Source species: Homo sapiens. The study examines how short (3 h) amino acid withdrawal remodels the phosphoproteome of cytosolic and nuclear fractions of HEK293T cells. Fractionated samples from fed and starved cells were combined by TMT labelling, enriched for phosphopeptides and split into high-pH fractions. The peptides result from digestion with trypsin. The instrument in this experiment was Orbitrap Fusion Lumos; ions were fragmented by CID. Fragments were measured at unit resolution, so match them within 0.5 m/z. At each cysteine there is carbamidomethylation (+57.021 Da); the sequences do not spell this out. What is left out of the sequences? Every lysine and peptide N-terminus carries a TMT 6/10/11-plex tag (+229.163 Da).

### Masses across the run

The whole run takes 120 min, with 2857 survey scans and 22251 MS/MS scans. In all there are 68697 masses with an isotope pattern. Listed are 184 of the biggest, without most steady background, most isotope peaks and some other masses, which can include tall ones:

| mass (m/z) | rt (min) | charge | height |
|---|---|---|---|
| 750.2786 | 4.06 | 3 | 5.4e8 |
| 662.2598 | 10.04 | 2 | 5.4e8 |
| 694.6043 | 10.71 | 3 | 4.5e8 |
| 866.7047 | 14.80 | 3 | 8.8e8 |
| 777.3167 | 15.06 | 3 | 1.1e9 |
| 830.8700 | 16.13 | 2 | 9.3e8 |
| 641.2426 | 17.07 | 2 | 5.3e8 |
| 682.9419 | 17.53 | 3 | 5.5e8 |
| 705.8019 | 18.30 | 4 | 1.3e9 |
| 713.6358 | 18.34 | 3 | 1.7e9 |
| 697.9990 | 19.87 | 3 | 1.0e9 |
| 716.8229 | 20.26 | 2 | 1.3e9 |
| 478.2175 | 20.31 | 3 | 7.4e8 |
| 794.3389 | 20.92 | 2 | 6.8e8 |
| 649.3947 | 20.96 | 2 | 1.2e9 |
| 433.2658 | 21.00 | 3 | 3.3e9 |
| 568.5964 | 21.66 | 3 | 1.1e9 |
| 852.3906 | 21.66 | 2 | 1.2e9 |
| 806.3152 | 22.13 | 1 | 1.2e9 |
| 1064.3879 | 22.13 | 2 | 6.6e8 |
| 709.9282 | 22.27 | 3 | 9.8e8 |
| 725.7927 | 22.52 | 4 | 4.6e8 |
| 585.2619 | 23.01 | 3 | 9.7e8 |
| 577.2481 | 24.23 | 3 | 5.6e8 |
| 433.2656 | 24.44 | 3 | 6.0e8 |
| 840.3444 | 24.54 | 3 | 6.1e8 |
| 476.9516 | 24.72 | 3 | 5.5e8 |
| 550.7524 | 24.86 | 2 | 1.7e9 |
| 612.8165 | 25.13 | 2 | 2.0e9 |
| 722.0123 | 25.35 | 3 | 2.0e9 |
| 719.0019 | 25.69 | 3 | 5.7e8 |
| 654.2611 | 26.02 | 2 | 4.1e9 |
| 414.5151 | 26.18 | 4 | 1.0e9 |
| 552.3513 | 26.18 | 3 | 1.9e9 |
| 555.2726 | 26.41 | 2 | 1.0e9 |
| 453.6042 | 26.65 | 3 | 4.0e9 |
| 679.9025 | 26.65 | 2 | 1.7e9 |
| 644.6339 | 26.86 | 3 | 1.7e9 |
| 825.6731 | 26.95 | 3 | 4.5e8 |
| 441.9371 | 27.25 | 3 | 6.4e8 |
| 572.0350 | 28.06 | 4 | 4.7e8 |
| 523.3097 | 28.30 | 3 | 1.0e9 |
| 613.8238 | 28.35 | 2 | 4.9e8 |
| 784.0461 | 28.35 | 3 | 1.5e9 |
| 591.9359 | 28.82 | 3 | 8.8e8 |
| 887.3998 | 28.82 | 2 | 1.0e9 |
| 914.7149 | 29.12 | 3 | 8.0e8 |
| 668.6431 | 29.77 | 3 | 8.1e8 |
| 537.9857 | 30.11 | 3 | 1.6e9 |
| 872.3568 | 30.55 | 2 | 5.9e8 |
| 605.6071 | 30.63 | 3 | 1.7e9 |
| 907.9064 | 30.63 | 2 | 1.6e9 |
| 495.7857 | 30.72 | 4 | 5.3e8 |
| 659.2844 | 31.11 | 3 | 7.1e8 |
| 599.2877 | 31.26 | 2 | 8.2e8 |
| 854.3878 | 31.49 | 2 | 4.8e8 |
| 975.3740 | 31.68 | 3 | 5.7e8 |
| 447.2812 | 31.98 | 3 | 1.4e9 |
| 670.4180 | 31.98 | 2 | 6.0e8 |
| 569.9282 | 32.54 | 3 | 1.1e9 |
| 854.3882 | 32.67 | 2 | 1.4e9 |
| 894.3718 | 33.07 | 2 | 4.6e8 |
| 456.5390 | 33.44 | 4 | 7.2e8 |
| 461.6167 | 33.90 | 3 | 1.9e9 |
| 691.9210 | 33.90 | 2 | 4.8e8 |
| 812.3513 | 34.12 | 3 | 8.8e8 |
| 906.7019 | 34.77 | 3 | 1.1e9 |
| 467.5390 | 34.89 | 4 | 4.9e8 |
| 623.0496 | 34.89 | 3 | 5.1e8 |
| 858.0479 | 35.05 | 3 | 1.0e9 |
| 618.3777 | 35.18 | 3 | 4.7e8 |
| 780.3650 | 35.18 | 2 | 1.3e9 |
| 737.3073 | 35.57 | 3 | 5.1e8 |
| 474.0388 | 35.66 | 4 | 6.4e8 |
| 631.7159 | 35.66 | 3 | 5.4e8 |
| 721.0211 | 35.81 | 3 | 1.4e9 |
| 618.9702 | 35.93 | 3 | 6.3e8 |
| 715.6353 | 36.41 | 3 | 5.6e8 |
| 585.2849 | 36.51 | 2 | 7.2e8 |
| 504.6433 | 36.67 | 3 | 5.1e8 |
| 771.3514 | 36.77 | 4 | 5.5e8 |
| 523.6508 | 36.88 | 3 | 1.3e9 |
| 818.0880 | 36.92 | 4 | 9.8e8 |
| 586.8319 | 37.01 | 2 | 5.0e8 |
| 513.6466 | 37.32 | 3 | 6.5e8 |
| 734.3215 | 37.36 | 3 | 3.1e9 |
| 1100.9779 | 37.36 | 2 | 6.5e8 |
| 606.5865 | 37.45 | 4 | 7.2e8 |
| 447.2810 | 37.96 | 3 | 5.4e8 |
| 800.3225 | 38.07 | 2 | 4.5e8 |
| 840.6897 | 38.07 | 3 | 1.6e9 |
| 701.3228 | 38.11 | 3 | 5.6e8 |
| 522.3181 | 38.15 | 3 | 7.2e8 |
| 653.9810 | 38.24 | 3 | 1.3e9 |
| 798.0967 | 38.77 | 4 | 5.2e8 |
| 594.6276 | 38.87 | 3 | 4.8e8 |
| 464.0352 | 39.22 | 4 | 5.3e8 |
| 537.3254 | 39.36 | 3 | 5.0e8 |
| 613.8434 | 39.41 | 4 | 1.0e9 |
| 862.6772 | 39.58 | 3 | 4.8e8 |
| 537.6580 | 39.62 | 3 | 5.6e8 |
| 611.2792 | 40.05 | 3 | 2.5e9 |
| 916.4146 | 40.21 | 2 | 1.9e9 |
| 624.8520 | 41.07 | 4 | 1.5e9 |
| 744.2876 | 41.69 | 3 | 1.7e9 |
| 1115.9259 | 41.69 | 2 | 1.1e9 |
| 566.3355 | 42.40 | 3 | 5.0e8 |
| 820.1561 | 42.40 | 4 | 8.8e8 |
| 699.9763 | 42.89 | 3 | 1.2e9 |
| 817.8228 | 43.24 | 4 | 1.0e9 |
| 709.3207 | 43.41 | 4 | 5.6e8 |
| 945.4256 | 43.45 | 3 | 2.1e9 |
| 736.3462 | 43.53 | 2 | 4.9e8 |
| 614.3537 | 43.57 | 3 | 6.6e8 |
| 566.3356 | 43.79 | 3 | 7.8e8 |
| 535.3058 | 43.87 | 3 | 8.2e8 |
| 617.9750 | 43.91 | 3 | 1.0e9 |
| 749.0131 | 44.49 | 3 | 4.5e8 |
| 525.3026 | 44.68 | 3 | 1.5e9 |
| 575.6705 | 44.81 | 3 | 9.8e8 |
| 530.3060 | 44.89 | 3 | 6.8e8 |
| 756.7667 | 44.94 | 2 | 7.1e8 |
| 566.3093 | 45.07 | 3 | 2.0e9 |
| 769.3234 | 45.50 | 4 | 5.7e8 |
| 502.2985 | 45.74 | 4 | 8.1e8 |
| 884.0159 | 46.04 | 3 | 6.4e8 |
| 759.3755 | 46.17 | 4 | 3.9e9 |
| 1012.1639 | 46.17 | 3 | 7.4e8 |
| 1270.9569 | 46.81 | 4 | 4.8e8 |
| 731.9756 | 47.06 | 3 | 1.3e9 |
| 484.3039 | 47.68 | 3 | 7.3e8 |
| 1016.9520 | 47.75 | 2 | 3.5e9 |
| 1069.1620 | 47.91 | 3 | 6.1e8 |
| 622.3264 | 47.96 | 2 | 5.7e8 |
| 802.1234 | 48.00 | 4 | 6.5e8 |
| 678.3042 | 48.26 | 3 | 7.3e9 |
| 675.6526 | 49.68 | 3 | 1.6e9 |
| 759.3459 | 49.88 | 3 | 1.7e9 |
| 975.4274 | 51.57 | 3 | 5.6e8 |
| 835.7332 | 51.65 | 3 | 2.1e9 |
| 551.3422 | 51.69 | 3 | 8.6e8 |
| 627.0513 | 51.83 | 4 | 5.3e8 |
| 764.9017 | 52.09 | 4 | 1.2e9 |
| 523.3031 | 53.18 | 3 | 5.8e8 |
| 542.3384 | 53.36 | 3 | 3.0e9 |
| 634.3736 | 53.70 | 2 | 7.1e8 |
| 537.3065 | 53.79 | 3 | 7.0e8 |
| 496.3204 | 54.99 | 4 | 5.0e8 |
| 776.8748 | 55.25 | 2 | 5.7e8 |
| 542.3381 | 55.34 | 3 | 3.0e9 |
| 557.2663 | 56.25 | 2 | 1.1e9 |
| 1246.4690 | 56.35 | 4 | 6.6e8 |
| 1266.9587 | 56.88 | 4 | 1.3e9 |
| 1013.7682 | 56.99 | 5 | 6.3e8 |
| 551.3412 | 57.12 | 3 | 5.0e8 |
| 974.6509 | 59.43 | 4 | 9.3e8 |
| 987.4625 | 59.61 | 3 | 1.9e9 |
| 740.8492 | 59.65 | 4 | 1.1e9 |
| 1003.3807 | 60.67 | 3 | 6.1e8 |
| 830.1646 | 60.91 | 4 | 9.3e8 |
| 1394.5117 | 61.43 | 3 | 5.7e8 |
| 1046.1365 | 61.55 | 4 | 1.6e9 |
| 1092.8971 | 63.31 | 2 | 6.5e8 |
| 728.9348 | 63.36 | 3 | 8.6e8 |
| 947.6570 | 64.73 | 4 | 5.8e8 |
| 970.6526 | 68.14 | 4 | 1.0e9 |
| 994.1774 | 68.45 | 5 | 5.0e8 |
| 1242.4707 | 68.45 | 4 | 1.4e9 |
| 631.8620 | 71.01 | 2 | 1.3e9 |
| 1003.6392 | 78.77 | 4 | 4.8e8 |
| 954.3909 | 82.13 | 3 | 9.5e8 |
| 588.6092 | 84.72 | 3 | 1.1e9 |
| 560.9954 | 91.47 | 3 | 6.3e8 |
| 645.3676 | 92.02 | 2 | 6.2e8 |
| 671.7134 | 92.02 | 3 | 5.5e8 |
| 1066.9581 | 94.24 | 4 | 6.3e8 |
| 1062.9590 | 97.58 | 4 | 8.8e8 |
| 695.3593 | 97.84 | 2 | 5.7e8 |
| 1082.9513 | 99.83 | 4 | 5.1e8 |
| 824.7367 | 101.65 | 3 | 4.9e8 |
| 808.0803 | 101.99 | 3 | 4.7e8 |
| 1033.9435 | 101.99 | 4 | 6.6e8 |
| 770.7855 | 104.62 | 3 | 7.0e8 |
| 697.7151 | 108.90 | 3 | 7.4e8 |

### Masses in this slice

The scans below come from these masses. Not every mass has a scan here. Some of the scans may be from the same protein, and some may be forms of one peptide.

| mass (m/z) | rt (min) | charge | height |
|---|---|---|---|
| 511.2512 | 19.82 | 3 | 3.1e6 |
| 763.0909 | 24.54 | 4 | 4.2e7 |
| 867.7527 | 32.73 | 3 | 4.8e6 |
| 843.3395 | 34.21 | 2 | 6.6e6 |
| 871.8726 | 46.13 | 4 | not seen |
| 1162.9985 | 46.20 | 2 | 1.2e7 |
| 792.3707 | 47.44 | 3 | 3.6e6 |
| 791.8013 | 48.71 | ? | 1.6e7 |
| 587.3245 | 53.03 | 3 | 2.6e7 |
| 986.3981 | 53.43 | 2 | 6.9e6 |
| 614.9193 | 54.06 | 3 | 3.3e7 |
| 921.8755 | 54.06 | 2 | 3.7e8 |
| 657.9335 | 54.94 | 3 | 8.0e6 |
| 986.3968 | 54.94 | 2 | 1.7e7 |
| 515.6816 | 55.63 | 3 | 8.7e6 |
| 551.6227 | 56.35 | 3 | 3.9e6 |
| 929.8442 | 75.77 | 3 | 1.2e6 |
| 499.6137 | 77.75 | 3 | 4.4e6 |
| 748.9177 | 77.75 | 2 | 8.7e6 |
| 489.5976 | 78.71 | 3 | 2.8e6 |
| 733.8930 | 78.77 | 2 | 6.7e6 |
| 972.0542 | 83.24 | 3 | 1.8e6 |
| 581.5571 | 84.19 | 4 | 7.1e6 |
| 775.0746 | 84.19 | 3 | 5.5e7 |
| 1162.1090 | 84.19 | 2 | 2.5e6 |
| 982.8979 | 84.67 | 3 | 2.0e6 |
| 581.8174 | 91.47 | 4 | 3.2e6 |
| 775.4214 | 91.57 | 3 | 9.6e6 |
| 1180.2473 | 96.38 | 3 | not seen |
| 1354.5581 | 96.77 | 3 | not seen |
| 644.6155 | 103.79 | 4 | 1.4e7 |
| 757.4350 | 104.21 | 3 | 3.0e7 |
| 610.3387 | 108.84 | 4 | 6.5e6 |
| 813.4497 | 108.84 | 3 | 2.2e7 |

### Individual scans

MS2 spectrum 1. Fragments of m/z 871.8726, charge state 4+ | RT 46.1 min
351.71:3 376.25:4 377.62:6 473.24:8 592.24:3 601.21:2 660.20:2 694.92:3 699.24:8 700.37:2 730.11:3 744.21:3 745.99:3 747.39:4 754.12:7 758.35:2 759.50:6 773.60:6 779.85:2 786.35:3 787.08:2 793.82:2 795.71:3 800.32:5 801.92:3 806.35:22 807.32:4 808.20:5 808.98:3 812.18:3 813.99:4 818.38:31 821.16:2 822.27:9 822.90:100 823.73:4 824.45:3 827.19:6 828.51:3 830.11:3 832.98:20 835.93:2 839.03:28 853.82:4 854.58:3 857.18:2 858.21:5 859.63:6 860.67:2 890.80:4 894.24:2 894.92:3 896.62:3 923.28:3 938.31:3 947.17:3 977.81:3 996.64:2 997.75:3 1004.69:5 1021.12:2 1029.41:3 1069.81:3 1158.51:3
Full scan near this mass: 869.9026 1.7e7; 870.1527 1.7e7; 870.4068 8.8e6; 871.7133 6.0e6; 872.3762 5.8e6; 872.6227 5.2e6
Peak assignments:
694.92 b8-H3PO4^2+
759.50 b9-H3PO4^2+
828.51 y7
1029.41 y9
1158.51 y10
Peptide matches:
  KDEETEES(+79.97)EYDS(+79.97)EHENSEPVTNIR (40%)
  KDEET(+79.97)EESEYDS(+79.97)EHENSEPVTNIR (35%)
Protein: Pericentriolar material 1 protein (PCM1, Q15154), if the peptide is right

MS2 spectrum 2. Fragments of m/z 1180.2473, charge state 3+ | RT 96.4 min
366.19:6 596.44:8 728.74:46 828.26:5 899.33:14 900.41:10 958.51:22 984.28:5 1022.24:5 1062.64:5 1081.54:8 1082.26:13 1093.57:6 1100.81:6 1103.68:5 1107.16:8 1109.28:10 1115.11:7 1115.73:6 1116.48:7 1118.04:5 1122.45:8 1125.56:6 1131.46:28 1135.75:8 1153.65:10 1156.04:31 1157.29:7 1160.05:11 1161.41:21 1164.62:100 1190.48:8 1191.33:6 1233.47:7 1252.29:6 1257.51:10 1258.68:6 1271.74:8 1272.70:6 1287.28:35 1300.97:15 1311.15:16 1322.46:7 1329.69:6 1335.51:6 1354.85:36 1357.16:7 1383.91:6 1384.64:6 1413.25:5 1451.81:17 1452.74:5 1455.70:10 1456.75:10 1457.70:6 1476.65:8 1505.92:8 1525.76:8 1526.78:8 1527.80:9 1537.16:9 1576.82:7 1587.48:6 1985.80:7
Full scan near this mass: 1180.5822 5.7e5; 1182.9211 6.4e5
Peak assignments:
366.19 y6^2+
728.74 y13^2+ or b14^2+
828.26 b7
899.33 b8
900.41 b8 iso1
1081.54 b20-H2O^2+
1093.57 y9
1190.48 y10
1191.33 y10 iso1
1311.15 y24-H2O^2+
1455.70 y13
1525.76 b15-H2O
1526.78 b15-NH3
1527.80 y30-H3PO4^2+
Peptide matches:
  VGGTNLGAPGAFGQSPFS(+79.97)QPPAPPHQNTFPPR picked at isotope +1 (45%)
  VGGTNLGAPGAFGQS(+79.97)PFSQPPAPPHQNTFPPR picked at isotope +1 (35%)
  VGGTNLGAPGAFGQS(+79.97)PFSQ(+0.98)PPAPPHQNTFPPR (5%)
Protein: Far upstream element-binding protein 3 (FUBP3, Q96I24)

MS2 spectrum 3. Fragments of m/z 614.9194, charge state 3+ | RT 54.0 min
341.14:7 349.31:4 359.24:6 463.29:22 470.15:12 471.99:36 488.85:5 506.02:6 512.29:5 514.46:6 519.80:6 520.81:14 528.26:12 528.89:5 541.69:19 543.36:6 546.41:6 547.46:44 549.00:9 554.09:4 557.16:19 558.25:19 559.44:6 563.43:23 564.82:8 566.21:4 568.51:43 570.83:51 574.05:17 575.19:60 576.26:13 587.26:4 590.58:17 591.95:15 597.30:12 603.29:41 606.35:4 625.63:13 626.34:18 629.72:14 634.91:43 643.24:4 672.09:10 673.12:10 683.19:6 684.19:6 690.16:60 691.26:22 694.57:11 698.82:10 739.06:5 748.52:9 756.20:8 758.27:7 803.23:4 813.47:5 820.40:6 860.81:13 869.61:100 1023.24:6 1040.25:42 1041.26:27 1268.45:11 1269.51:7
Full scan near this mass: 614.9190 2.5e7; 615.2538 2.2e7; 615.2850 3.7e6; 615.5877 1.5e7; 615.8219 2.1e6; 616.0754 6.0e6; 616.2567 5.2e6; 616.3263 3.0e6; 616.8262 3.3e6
Peak assignments:
359.24 b1
463.29 b6^2+
471.99 b2 or b7-H3PO4^2+
520.81 b7^2+
528.26 b8-H3PO4^2+
557.16 y5-H2O
558.25 a3
575.19 y5
576.26 y5 iso1
625.63 b9-H2O^2+
634.91 b9^2+
643.24 b4
672.09 y6-H2O
673.12 y6-NH3
683.19 b10^2+
690.16 y6
691.26 y6 iso1
698.82 b11-H3PO4^2+
758.27 b5
803.23 y7
820.40 b13-H3PO4^2+
869.61 b13^2+
1023.24 b7-NH3
1040.25 b7
1041.26 b7 iso1
1268.45 b9
1269.51 b9 iso1
Peptide matches:
  ELNGDS(+79.97)DLDPENES (99%)
Protein: WD repeat-containing protein 43 (WDR43, Q15061)

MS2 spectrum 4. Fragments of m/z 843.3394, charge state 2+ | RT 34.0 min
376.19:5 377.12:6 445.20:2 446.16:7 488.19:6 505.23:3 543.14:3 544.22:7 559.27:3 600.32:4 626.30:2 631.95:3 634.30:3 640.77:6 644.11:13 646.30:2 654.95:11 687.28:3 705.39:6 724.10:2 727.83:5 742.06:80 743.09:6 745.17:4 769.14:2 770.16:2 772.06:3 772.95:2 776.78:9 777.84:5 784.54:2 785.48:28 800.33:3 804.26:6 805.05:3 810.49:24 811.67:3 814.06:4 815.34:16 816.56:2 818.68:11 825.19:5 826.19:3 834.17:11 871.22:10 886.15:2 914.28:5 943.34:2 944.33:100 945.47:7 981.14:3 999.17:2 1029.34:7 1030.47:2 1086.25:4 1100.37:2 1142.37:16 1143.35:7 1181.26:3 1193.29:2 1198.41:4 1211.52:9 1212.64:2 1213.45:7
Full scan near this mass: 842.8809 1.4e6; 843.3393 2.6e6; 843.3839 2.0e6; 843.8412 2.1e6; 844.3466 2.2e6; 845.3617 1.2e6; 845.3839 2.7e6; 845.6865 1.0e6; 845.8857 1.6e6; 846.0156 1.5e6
Peak assignments:
600.32 b4
644.11 y7-H3PO4
687.28 b5
724.10 y7-H2O
742.06 y7
743.09 y7 iso1
815.34 b7
834.17 p-H2O^2+
871.22 y8
944.33 b8
945.47 b8 iso1
981.14 y10-H2O
999.17 y10
1086.25 y11
1213.45 b11
Peptide matches:
  AGLESGAEPGDGDS(+79.97)D (80%)
Protein: H/ACA ribonucleoprotein complex subunit DKC1 (DKC1, O60832), if the peptide is right

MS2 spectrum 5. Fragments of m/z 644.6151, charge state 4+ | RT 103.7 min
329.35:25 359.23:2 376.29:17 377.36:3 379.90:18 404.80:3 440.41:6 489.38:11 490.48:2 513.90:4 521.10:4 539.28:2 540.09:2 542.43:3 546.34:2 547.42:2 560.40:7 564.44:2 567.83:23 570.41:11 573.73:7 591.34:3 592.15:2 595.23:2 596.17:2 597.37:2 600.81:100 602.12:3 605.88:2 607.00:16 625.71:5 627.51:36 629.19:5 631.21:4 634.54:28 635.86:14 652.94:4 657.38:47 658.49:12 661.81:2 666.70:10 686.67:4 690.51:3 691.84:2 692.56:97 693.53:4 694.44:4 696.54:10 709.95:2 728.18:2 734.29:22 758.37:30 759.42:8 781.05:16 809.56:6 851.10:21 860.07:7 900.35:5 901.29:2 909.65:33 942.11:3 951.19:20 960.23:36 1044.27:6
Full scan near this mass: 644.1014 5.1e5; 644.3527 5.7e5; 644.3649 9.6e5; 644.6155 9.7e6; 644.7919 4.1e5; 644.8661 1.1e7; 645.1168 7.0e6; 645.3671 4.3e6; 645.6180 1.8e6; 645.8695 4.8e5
Peak assignments:
329.35 y4^2+
376.29 y1
377.36 y1 iso1
379.90 y5^2+
404.80 b5^2+
489.38 y2
490.48 y2 iso1
513.90 b7^2+
560.40 y3
570.41 b8^2+
627.51 b9^2+
657.38 y4
658.49 y4 iso1
758.37 y5
759.42 y5 iso1
781.05 b12^2+
809.56 b13^2+
851.10 b14-H2O^2+
860.07 b14^2+
909.65 b15^2+
951.19 b16-H2O^2+
960.23 b16^2+
1044.27 b18^2+
Peptide matches:
  RSS(+79.97)PAAFINPPIGTVTPALK (80%)
  RS(+79.97)SPAAFINPPIGTVTPALK (15%)
Protein: Polymerase delta-interacting protein 3 (POLDIP3, Q9BY77)

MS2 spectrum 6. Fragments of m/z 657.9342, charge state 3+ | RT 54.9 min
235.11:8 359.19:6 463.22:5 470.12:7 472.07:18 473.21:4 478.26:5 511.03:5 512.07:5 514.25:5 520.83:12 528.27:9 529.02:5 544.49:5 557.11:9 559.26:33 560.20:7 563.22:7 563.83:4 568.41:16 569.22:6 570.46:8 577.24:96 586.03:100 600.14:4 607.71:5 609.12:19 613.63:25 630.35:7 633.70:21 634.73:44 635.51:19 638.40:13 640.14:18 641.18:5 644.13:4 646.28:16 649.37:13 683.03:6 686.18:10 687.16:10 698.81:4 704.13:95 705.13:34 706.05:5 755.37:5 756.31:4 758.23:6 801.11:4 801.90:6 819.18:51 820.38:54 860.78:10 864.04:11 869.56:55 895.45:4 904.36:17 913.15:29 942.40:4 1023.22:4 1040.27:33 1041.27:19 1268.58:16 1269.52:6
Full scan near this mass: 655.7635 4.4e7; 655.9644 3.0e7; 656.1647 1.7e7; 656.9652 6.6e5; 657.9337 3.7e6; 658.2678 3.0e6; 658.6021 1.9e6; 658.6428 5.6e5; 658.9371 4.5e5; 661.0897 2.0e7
Relative to scan 3, this peptide measures about 129.04 Da heavier. Shared peaks include scan 3's b1, b5, b7, b7^2+, b9, b9^2+ and b13^2+. Shifted by that mass: scan 3's y5 to 704.13 (y6 here), y6 to 819.18 (y7 here).
Peak assignments:
235.11 y2
359.19 b1
472.07 b2 or b7-H3PO4^2+
520.83 b7^2+
528.27 b8-H3PO4^2+
577.24 b8^2+
586.03 b3 or b9-H3PO4^2+
634.73 b9^2+
686.18 y6-H2O
687.16 y6-NH3
698.81 b11-H3PO4^2+
704.13 y6
705.13 y6 iso1
758.23 b5
819.18 y7
820.38 b13-H3PO4^2+
860.78 b13-H2O^2+ or b13-NH3^2+
864.04 b14-H3PO4^2+
869.56 b13^2+
913.15 b14^2+
942.40 b7-H3PO4
1023.22 b7-NH3
1040.27 b7
1041.27 b7 iso1
1268.58 b9
1269.52 b9 iso1
Peptide matches:
  ELNGDS(+79.97)DLDPENESE (99%)
Protein: WD repeat-containing protein 43 (WDR43, Q15061)

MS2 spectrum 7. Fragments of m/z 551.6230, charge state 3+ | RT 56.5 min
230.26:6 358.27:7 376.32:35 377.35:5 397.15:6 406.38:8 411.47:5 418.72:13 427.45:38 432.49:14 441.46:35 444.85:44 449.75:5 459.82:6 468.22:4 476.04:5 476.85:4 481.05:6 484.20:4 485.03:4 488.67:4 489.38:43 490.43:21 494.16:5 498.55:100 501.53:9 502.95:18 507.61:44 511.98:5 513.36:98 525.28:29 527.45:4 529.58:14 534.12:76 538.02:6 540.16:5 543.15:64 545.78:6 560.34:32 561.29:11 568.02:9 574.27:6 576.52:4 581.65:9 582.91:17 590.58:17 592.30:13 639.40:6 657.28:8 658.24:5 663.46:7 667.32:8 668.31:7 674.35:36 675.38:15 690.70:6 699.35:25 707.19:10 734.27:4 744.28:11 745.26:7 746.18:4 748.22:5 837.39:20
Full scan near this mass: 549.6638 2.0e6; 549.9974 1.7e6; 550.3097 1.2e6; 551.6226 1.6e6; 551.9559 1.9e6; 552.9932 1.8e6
Peak assignments:
358.27 y1-H2O
376.32 y1
377.35 y1 iso1
406.38 y5^2+
441.46 b6-H3PO4^2+
489.38 y2
498.55 b7-H3PO4^2+
560.34 y3
582.91 b8^2+
590.58 b9-H3PO4^2+ or y8^2+
639.40 b9^2+
674.35 y4
744.28 b5-H3PO4
Peptide matches:
  PFSNS(+79.97)HNALK (80%)
  PFS(+79.97)NSHNALK (15%)
Protein: Creatine kinase B-type (CKB, P12277)

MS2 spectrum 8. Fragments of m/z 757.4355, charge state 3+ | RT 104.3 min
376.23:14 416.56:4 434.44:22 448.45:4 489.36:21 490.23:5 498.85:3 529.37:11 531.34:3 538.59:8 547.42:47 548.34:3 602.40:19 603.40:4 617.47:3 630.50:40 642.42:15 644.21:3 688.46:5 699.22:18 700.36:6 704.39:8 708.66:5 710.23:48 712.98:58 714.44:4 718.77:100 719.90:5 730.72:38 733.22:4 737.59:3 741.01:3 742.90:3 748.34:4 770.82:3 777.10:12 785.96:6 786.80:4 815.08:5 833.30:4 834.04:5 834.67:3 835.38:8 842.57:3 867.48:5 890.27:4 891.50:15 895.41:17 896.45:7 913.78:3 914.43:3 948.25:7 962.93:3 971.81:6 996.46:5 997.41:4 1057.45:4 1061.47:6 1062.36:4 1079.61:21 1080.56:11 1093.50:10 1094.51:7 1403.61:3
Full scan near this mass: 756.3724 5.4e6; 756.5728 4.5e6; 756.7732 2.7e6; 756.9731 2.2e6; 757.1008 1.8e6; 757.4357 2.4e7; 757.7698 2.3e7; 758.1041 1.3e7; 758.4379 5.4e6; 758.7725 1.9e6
Peak assignments:
376.23 y1
434.44 y5^2+
489.36 y2
490.23 y2 iso1
529.37 b3
547.42 y7^2+
602.40 y3
603.40 y3 iso1
642.42 b4
688.46 y9^2+
699.22 b5
700.36 b5 iso1
730.72 y4
737.59 y11-H3PO4^2+
770.82 b12^2+
785.96 b13-H3PO4^2+
815.08 y12^2+
835.38 b13^2+
842.57 b14-H3PO4^2+
867.48 y5
891.50 b14^2+
895.41 b7
896.45 b7 iso1
948.25 b15^2+
1079.61 b9-H3PO4
1080.56 b9-H3PO4 iso1
1093.50 y7
1094.51 y7 iso1
1403.61 b11
Peptide matches:
  VSLLGPVTT(+79.97)PEHQLLK (70%)
  VSLLGPVT(+79.97)TPEHQLLK (30%)
Protein: Rac GTPase-activating protein 1 (RACGAP1, Q9H0H5)

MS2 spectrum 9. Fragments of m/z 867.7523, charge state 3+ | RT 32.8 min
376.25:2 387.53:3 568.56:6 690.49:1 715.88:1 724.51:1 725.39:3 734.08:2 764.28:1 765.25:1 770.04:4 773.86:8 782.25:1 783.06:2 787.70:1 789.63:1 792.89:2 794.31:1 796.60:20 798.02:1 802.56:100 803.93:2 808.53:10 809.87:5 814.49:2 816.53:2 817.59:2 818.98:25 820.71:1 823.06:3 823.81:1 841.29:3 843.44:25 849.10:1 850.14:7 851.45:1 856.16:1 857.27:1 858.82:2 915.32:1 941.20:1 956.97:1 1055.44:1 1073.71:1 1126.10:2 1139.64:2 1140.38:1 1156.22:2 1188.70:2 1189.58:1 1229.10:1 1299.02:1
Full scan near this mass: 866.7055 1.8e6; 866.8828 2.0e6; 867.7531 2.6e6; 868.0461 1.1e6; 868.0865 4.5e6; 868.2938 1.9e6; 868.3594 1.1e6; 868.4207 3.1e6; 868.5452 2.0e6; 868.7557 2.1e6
Peak assignments:
773.86 b11^2+
Peptide matches:
  GT(+79.97)QLS(+79.97)VVDFLPTTAQPT(+79.97)K (30%)
  GT(+79.97)QLS(+79.97)VVDFLPTT(+79.97)AQPTK (5%)
Protein: T-cell surface glycoprotein CD8 beta chain (CD8B, P10966) (or a close relative), if the peptide is right

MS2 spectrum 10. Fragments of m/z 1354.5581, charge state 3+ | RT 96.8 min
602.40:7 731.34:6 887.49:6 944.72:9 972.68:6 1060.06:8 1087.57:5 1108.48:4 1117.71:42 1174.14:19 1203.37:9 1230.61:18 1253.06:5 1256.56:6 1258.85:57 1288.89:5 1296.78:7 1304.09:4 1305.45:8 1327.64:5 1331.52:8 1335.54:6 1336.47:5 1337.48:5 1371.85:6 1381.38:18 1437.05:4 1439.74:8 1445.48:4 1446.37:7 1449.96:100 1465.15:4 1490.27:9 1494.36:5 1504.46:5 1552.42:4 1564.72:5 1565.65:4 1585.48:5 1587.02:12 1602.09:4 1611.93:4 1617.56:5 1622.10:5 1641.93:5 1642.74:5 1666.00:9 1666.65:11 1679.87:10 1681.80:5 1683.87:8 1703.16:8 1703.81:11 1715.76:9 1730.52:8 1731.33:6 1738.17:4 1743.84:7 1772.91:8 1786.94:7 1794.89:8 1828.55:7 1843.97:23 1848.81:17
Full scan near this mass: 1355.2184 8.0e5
Peak assignments: none
Peptide matches: unidentified

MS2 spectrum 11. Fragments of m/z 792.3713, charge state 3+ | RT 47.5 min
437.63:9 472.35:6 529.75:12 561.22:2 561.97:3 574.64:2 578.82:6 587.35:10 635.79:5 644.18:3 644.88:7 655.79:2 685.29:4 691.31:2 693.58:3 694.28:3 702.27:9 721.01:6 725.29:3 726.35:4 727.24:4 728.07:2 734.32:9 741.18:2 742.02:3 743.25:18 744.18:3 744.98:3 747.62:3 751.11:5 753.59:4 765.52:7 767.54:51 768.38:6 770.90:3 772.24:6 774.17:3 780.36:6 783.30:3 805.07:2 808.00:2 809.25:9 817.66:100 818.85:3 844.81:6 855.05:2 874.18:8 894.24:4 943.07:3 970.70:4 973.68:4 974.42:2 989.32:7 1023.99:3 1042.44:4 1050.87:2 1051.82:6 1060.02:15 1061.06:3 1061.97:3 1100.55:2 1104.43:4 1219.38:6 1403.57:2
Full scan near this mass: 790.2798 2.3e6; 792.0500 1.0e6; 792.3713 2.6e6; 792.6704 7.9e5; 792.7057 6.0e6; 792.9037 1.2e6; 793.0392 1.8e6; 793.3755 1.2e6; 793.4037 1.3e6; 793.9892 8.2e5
Peak assignments:
437.63 y8^2+
529.75 b6-H3PO4^2+
587.35 b7-H3PO4^2+
644.88 b8-H3PO4^2+
702.27 b9-H3PO4^2+ or y13-H2O^2+
809.25 b11-H3PO4^2+ or b10^2+
844.81 b12-H3PO4^2+
989.32 y9
1051.82 b16-H3PO4^2+
1104.43 y10
1219.38 y11
Peptide matches:
  T(+79.97)AKDSDDDDDVAVTVDR (50%)
  TAKDS(+79.97)DDDDDVAVTVDR (50%)
Protein: Syntaxin-1A (STX1A, Q16623)

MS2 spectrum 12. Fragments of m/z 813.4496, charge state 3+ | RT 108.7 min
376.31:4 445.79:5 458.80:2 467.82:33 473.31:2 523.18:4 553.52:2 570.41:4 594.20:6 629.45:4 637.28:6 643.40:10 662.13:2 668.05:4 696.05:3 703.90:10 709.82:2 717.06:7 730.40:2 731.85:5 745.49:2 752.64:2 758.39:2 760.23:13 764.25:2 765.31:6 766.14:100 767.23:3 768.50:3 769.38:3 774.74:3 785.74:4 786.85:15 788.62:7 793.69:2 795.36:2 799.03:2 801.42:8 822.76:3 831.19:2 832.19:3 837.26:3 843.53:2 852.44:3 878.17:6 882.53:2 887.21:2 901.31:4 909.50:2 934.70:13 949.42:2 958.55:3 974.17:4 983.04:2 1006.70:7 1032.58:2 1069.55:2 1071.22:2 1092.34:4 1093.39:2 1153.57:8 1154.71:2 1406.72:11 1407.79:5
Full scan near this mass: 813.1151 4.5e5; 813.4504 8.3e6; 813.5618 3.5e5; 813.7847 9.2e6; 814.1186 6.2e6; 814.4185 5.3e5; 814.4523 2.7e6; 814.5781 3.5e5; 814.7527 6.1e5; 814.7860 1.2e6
Peak assignments:
376.31 y1
467.82 b7-H3PO4^2+
523.18 y2
570.41 b3
637.28 y3
643.40 b10^2+
668.05 b11-H3PO4^2+
703.90 y11^2+
717.06 b11^2+
731.85 b13-H3PO4^2+
745.49 b12^2+
765.31 y4
788.62 b14-H3PO4^2+
852.44 b15-H3PO4^2+
901.31 b15^2+
934.70 y15^2+ or b7-H3PO4
958.55 b16^2+
1006.70 y7
1153.57 y8
1154.71 y8 iso1
1406.72 y11
1407.79 y11 iso1
Peptide matches:
  ALRPPTS(+79.97)PGVFGALQNFK (85%)
  ALRPPT(+79.97)SPGVFGALQNFK (15%)
Protein: Lysine-specific demethylase PHF2 (PHF2, O75151)

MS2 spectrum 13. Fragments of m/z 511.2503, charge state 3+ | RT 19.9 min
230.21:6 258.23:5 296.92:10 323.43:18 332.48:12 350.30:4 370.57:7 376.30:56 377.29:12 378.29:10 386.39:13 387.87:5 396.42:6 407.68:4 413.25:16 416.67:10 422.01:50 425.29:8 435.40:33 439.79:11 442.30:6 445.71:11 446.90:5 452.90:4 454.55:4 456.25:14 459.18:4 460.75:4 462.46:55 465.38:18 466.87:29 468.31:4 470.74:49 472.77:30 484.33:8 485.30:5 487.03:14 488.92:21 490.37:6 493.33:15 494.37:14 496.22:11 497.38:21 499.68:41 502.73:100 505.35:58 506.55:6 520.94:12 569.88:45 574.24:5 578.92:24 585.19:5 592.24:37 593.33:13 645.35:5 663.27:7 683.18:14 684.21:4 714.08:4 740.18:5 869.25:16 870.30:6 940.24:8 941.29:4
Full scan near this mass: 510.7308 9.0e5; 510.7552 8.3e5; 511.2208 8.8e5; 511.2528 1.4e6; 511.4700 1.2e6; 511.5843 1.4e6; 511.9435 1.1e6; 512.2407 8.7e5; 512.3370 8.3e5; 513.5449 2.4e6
Peak assignments:
370.57 b6^2+
376.30 y1
377.29 y1 iso1
386.39 b7-H3PO4^2+
425.29 y6^2+
435.40 b7^2+
460.75 y7^2+
465.38 b9-H3PO4^2+
470.74 b8^2+
569.88 b10-H2O^2+
578.92 b10^2+ or y9-H2O^2+
585.19 b5-H3PO4
592.24 y3
593.33 y3 iso1
645.35 y4-H2O
663.27 y4
683.18 b5
684.21 b5 iso1
740.18 b6
869.25 b7
870.30 b7 iso1
940.24 b8
941.29 b8 iso1
Peptide matches:
  GASS(+79.97)AGEASEK (60%)
  GAS(+79.97)SAGEASEK (35%)
Protein: Splicing regulator ARVCF (ARVCF, O00192)

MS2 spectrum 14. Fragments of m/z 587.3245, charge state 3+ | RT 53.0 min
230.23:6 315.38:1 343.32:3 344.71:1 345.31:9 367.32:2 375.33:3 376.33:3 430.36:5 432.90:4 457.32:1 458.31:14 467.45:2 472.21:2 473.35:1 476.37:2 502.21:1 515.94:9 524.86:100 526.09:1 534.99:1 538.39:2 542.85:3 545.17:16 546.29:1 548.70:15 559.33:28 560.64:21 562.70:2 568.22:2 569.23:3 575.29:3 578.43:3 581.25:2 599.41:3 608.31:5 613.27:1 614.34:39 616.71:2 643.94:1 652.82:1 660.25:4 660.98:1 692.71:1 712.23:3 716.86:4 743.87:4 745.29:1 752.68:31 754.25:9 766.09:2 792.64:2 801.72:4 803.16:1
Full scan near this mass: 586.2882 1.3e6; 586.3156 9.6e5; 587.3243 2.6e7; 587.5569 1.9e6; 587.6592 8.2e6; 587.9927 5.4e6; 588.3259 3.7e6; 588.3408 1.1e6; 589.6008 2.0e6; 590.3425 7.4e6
Peak assignments:
343.32 b1
367.32 y2^2+
376.33 y1
430.36 b2
432.90 y3^2+
515.94 y5-H2O^2+
524.86 y5^2+
559.33 y6-H3PO4^2+
599.41 y6-H2O^2+
608.31 y6^2+
614.34 b4-H3PO4
712.23 b4
Peptide matches:
  LSDS(+79.97)PSMKK (99%)
Protein: Polymerase delta-interacting protein 3 (POLDIP3, Q9BY77)

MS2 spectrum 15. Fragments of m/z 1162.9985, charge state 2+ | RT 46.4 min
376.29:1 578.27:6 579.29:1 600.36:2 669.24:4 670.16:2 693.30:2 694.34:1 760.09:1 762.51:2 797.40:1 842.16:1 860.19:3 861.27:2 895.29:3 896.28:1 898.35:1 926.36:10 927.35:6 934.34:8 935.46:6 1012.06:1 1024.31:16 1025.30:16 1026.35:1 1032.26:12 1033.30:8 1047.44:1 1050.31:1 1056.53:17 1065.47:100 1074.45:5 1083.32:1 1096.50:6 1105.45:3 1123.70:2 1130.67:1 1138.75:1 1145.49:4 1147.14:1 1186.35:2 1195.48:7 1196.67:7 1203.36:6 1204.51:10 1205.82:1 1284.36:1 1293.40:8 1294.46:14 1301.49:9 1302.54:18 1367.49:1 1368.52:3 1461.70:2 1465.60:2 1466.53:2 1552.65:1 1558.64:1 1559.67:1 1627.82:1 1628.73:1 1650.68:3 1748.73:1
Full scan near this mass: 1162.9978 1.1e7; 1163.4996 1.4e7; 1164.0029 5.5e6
Peak assignments:
578.27 y3
579.29 y3 iso1
600.36 b4
669.24 b5-H3PO4
670.16 b5-H3PO4 iso1
762.51 y5-H3PO4
797.40 b7-H3PO4
860.19 y5
895.29 b7
896.28 b7 iso1
926.36 b8-H3PO4
927.35 b8-H3PO4 iso1
934.34 y7-H3PO4
1024.31 b8
1032.26 y7
1033.30 y7 iso1
1195.48 b11-H3PO4
1203.36 y10-H3PO4
1204.51 y9
1293.40 b11
1301.49 y10
1367.49 b13-H3PO4
Peptide matches:
  AGLES(+79.97)GAEPGDGDS(+79.97)DTTK (85%)
  AGLES(+79.97)GAEPGDGDSDT(+79.97)TK (5%)
  AGLES(+79.97)GAEPGDGDSDTT(+79.97)K (5%)
Protein: H/ACA ribonucleoprotein complex subunit DKC1 (DKC1, O60832)

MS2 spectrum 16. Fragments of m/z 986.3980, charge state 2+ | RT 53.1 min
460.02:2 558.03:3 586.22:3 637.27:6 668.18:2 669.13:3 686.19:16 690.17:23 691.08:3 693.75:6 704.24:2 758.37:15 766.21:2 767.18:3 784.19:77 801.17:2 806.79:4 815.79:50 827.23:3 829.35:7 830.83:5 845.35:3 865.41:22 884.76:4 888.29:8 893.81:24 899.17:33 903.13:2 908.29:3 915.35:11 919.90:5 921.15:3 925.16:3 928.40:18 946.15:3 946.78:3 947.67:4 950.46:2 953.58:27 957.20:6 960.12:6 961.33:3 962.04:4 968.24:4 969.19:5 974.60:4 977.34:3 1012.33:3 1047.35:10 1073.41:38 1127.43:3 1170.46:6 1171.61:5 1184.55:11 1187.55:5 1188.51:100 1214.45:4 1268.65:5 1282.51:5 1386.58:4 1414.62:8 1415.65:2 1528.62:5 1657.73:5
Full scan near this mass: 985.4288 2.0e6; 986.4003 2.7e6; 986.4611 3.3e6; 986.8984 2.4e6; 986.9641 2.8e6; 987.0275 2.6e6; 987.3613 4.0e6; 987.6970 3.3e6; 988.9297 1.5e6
Peak assignments:
460.02 y4-H3PO4
558.03 y4
586.22 b3
669.13 y5-H2O
686.19 y6-H3PO4
758.37 b5
766.21 y6-H2O
767.18 y6-NH3
784.19 y6
801.17 y7-H3PO4
845.35 b6
899.17 y7
977.34 p-H2O^2+
1012.33 y8
1073.41 b8
1127.43 y9
1170.46 b9-H2O
1188.51 b9
1214.45 y10
1414.62 b11
1415.65 b11 iso1
1528.62 b12
1657.73 b13
Peptide matches:
  ELNGDSDLDPENES(+79.97)E (99%)
Protein: WD repeat-containing protein 43 (WDR43, Q15061)

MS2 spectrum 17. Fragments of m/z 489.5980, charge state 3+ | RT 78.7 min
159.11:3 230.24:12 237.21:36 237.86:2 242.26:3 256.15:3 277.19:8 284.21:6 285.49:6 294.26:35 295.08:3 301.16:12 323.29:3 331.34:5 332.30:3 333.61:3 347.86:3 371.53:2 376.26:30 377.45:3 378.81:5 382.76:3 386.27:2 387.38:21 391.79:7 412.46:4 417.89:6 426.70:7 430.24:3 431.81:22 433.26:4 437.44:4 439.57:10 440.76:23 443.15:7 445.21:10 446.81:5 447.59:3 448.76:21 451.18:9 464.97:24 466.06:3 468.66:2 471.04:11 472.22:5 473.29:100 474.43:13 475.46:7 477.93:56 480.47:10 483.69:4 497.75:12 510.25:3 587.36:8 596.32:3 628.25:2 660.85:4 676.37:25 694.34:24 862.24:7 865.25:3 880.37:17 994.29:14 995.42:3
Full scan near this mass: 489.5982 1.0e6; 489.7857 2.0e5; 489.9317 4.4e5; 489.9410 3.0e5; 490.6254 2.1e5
Peak assignments:
159.11 immonium W
237.21 y2^2+
294.26 y3^2+
376.26 y1
377.45 y1 iso1
387.38 y4^2+
391.79 b5-H3PO4^2+
431.81 b5-H2O^2+
440.76 b5^2+
448.76 b6-H3PO4^2+
473.29 y2
474.43 y2 iso1
497.75 b6^2+ or b7-H3PO4^2+
510.25 b2
587.36 y3
596.32 b4-H3PO4
676.37 b4-H2O
694.34 b4
880.37 b5
994.29 b6
995.42 b6 iso1
Peptide matches:
  LS(+79.97)PSWNPK (98%)
Protein: Autophagy-related protein 2 homolog B (ATG2B, Q96BY7)

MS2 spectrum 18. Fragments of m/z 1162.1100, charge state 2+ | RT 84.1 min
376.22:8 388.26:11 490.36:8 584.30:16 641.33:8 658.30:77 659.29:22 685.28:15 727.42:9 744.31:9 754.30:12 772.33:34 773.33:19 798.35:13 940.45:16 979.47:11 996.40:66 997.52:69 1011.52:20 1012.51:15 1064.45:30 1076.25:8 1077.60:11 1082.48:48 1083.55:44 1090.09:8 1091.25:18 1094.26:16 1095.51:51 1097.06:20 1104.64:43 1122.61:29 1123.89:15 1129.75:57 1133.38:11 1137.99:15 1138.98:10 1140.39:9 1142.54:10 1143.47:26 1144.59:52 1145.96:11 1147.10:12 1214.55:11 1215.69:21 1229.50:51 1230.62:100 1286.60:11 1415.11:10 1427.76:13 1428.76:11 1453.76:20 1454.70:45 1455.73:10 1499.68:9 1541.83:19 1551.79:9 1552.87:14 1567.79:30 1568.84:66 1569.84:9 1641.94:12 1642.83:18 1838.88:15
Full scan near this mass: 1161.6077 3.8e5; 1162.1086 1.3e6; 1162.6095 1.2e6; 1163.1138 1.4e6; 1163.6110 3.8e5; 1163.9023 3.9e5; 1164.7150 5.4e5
Peak assignments:
376.22 y1
388.26 b2
490.36 y2
584.30 b4
641.33 y4-NH3
658.30 y4
659.29 y4 iso1
685.28 b5
727.42 y5-H3PO4 or y13-H3PO4^2+
744.31 a6
754.30 b6-H2O
772.33 b6
773.33 b6 iso1
798.35 y6-H3PO4
940.45 b8
979.47 y7-H2O
996.40 y8-H3PO4
997.52 y7
1011.52 b9
1012.51 b9 iso1
1064.45 b10-H2O
1082.48 b10
1143.47 y9-H3PO4
1214.55 y10-H3PO4
1229.50 b11
1427.76 b13
1428.76 b13 iso1
1453.76 y13-H3PO4
1454.70 y12
1455.73 y12 iso1
1551.79 y13
1567.79 b15-H3PO4
1838.88 y16
Peptide matches:
  ASPVTSPAAAFPTAS(+79.97)PANK (99%)
Protein: Bromodomain adjacent to zinc finger domain protein 2A (BAZ2A, Q9UIF9)

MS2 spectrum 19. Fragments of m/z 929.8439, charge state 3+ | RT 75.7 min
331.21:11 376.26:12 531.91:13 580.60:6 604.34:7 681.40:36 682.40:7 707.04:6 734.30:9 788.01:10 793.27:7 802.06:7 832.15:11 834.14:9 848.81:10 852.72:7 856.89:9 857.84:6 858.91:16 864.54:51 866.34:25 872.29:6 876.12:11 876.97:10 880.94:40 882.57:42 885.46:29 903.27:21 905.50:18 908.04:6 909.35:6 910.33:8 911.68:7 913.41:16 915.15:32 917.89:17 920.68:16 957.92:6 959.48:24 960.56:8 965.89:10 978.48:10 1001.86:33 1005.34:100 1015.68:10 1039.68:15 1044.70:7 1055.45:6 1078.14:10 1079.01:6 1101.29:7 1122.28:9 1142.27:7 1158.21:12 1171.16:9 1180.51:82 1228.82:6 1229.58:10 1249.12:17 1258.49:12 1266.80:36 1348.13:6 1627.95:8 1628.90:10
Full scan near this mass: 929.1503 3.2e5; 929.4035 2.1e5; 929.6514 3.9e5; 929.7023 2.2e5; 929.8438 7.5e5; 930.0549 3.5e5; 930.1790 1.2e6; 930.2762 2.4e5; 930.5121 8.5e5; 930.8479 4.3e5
Peak assignments:
331.21 b1
376.26 y1
531.91 b8-H3PO4^2+
681.40 b5-H3PO4
682.40 b5-H3PO4 iso1
734.30 y5
802.06 b13-H3PO4^2+
866.34 b14-H3PO4^2+
876.12 b6
915.15 b14^2+
959.48 y7
960.56 y7 iso1
978.48 b16-H3PO4^2+
1005.34 y16^2+
1039.68 y17-H3PO4^2+
1101.29 b19-H3PO4^2+
1180.51 y19^2+
1229.58 y20^2+ or a9
1627.95 y13
1628.90 y13 iso1
Peptide matches:
  TPALS(+79.97)PQRPLTTQQPQSGTLK (95%)
Protein: Synapsin-2 (SYN2, Q92777)

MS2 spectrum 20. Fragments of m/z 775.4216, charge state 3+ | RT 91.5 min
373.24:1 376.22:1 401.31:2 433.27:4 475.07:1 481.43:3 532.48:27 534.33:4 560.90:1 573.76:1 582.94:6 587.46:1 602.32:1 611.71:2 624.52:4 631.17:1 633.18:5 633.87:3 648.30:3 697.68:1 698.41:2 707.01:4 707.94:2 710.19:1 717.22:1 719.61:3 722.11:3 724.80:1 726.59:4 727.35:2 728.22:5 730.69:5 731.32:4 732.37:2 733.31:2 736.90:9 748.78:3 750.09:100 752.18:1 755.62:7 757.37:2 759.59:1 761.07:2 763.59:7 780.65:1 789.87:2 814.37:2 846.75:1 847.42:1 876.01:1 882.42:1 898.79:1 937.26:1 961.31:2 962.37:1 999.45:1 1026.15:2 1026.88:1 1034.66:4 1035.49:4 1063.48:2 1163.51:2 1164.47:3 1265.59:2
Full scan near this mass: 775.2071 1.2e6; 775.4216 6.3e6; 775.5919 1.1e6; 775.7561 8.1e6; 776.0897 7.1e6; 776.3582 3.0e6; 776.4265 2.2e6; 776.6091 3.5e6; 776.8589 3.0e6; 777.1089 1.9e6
Peak assignments:
433.27 y2
481.43 y7-H3PO4^2+
532.48 b5^2+
534.33 y3
624.52 b7-H2O^2+
648.30 y4
707.01 b8^2+
814.37 y6-H3PO4
1164.47 b6
Peptide matches:
  KLTFDTTFS(+79.97)PNTGK (98%)
Protein: Non-selective voltage-gated ion channel VDAC2 (VDAC2, P45880)

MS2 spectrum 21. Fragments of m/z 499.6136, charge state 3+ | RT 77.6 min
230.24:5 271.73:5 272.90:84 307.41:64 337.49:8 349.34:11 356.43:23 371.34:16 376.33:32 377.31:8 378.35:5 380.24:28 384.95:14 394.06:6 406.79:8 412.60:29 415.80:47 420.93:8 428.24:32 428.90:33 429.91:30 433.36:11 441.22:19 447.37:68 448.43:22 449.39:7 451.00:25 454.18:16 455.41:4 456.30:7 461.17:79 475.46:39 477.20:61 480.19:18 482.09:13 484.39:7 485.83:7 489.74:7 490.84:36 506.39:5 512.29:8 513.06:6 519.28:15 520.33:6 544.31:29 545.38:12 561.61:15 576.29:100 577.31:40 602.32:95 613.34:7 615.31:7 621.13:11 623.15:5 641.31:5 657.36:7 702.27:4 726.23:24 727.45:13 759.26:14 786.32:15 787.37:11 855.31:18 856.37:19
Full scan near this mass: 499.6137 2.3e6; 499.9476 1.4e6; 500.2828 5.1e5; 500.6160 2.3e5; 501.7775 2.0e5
Peak assignments:
272.90 y3^2+
307.41 y4-H3PO4^2+
337.49 b5^2+
356.43 y4^2+
376.33 y1
377.31 y1 iso1
384.95 b6-H2O^2+
394.06 b6^2+
412.60 y6-H3PO4^2+ or y5^2+
428.24 b7-H3PO4^2+
447.37 y2
461.17 y6^2+
477.20 b7^2+ or b8-H3PO4^2+
489.74 y7^2+
512.29 b9-H3PO4^2+
519.28 b3
520.33 b3 iso1
544.31 y3
545.38 y3 iso1
561.61 b9^2+
576.29 b4
577.31 b4 iso1
613.34 y4-H3PO4
786.32 b6
Peptide matches:
  AFAGPLS(+79.97)PAK (99%)
Protein: Ankyrin repeat and LEM domain-containing protein 2 (ANKLE2, Q86XL3)

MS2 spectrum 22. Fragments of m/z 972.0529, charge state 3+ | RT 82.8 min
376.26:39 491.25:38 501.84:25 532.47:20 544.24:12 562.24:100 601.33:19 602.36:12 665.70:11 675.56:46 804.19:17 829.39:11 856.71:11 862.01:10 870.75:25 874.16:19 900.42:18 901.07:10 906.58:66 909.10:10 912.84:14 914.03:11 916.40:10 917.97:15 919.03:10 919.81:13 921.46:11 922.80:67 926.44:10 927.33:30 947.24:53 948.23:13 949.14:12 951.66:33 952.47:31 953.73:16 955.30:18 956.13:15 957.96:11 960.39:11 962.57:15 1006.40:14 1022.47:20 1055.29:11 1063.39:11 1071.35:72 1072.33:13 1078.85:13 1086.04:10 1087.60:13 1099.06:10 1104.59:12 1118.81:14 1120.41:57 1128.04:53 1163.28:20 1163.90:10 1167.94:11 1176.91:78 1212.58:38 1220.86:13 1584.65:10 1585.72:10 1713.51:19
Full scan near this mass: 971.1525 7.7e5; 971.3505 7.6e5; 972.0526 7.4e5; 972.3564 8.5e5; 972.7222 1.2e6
Peak assignments:
376.26 y1
491.25 y2
544.24 y3-H2O
562.24 y3
601.33 y8^2+
665.70 y9^2+
675.56 y4
804.19 y5
829.39 y12-H3PO4^2+
912.84 y13-H2O^2+
1071.35 b15-H3PO4^2+
1120.41 b15^2+
1128.04 b16-H3PO4^2+
1163.28 b17-H3PO4^2+
1167.94 b16-H2O^2+
1176.91 b16^2+
1212.58 b17^2+
1220.86 b18-H3PO4^2+
1584.65 b10
1585.72 b10 iso1
1713.51 b11
Peptide matches:
  LVY(+79.97)EEESS(+79.97)EEES(+79.97)DDEIADK (45%)
  LVYEEES(+79.97)S(+79.97)EEES(+79.97)DDEIADK (25%)
  LVY(+79.97)EEES(+79.97)SEEES(+79.97)DDEIADK (20%)
Protein: WD repeat-containing protein 43 (WDR43, Q15061)

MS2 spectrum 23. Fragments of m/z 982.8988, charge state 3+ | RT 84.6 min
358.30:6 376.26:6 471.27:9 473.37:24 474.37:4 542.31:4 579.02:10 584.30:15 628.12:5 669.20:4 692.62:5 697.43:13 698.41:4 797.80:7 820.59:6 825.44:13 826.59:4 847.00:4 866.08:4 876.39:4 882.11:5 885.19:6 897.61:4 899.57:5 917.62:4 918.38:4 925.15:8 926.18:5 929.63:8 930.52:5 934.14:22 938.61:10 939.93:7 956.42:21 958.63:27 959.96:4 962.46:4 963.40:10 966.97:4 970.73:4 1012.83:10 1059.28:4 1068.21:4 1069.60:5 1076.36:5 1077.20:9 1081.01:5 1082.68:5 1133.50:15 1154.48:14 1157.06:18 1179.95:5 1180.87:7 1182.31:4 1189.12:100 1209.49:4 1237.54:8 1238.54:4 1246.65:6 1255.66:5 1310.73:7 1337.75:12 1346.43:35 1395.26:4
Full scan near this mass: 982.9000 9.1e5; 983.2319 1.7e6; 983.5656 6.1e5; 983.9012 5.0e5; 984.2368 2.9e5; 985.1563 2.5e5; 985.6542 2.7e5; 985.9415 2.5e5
Peak assignments:
376.26 y1
471.27 b2
473.37 y2
474.37 y2 iso1
542.31 y3-H3PO4
579.02 y7-H3PO4^2+
584.30 b3 or y6^2+
692.62 y9-H3PO4^2+
697.43 b4
698.41 b4 iso1
825.44 b5
826.59 b5 iso1
847.00 b12^2+
899.57 y4-H3PO4
1069.60 y6-H3PO4
1154.48 b16^2+
1182.31 y16^2+
1189.12 b17-H3PO4^2+
1337.75 b9
Peptide matches:
  QLLLQQQQQQQVSGLKS(+79.97)PK (75%)
  QLLLQQQQQQQVS(+79.97)GLKSPK (25%)
Protein: Forkhead box protein P1 (FOXP1, Q9H334)

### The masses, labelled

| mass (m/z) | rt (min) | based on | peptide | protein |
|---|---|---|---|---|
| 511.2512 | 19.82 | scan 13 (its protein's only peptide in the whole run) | GASS(+79.97)AGEASEK (site uncertain) | ARVCF (rests on one peptide) |
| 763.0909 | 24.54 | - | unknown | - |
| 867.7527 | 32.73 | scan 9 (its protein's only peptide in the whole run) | GT(+79.97)QLS(+79.97)VVDFLPTTAQPT(+79.97)K (only a guess) | CD8B (or a close relative), if the peptide is right (rests on one peptide) |
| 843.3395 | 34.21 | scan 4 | AGLESGAEPGDGDS(+79.97)D (uncertain) | DKC1, if the peptide is right |
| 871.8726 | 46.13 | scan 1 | KDEETEES(+79.97)EYDS(+79.97)EHENSEPVTNIR (only a guess) | PCM1, if the peptide is right |
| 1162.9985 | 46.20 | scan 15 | AGLES(+79.97)GAEPGDGDS(+79.97)DTTK (site uncertain) | DKC1 |
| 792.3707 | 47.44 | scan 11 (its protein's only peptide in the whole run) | T(+79.97)AKDSDDDDDVAVTVDR (site uncertain) | STX1A (rests on one peptide) |
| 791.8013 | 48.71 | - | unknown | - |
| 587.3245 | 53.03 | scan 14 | LSDS(+79.97)PSMKK | POLDIP3 |
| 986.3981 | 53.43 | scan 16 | ELNGDSDLDPENES(+79.97)E | WDR43 |
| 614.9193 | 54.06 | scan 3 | ELNGDS(+79.97)DLDPENES | WDR43 |
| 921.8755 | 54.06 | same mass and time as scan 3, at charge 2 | ELNGDS(+79.97)DLDPENES | WDR43 |
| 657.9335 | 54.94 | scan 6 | ELNGDS(+79.97)DLDPENESE | WDR43 |
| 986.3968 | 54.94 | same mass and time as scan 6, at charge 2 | ELNGDS(+79.97)DLDPENESE | WDR43 |
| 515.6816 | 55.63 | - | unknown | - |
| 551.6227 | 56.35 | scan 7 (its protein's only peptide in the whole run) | PFSNS(+79.97)HNALK (site uncertain) | CKB (rests on one peptide) |
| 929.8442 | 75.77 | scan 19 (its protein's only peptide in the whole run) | TPALS(+79.97)PQRPLTTQQPQSGTLK | SYN2 (rests on one peptide) |
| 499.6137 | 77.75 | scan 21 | AFAGPLS(+79.97)PAK | ANKLE2 |
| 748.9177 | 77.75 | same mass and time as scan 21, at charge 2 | AFAGPLS(+79.97)PAK | ANKLE2 |
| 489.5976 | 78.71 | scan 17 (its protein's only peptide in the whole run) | LS(+79.97)PSWNPK | ATG2B (rests on one peptide) |
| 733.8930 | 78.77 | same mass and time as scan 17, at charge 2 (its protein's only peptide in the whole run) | LS(+79.97)PSWNPK | ATG2B (rests on one peptide) |
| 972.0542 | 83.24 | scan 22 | LVY(+79.97)EEESS(+79.97)EEES(+79.97)DDEIADK (site uncertain) | WDR43 |
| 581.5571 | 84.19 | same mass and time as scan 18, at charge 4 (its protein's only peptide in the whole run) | ASPVTSPAAAFPTAS(+79.97)PANK | BAZ2A (rests on one peptide) |
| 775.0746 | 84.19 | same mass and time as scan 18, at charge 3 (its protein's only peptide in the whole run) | ASPVTSPAAAFPTAS(+79.97)PANK | BAZ2A (rests on one peptide) |
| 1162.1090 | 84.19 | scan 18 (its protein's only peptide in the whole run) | ASPVTSPAAAFPTAS(+79.97)PANK | BAZ2A (rests on one peptide) |
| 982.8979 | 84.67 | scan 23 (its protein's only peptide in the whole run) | QLLLQQQQQQQVSGLKS(+79.97)PK (site uncertain) | FOXP1 (rests on one peptide) |
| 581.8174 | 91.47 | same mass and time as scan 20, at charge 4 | KLTFDTTFS(+79.97)PNTGK | VDAC2 |
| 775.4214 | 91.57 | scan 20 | KLTFDTTFS(+79.97)PNTGK | VDAC2 |
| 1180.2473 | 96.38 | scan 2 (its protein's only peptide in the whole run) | VGGTNLGAPGAFGQSPFS(+79.97)QPPAPPHQNTFPPR picked at isotope +1 (modification uncertain) | FUBP3 (rests on one peptide) |
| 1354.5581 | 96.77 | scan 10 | unknown | - |
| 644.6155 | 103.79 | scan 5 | RSS(+79.97)PAAFINPPIGTVTPALK (site uncertain) | POLDIP3 |
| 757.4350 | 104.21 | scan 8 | VSLLGPVTT(+79.97)PEHQLLK (site uncertain) | RACGAP1 |
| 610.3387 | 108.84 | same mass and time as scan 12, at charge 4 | ALRPPTS(+79.97)PGVFGALQNFK (site uncertain) | PHF2 |
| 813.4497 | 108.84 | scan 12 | ALRPPTS(+79.97)PGVFGALQNFK (site uncertain) | PHF2 |

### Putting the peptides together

- Scans 3, 6, 16 and 22: 3 peptides of WD repeat-containing protein 43 (WDR43, Q15061). These scans cover residues 597-615 and 661-675 of its 677 residues.
- Scans 5 and 14: 2 peptides of Polymerase delta-interacting protein 3 (POLDIP3, Q9BY77). These scans cover residues 125-144 and 365-373 of its 421 residues.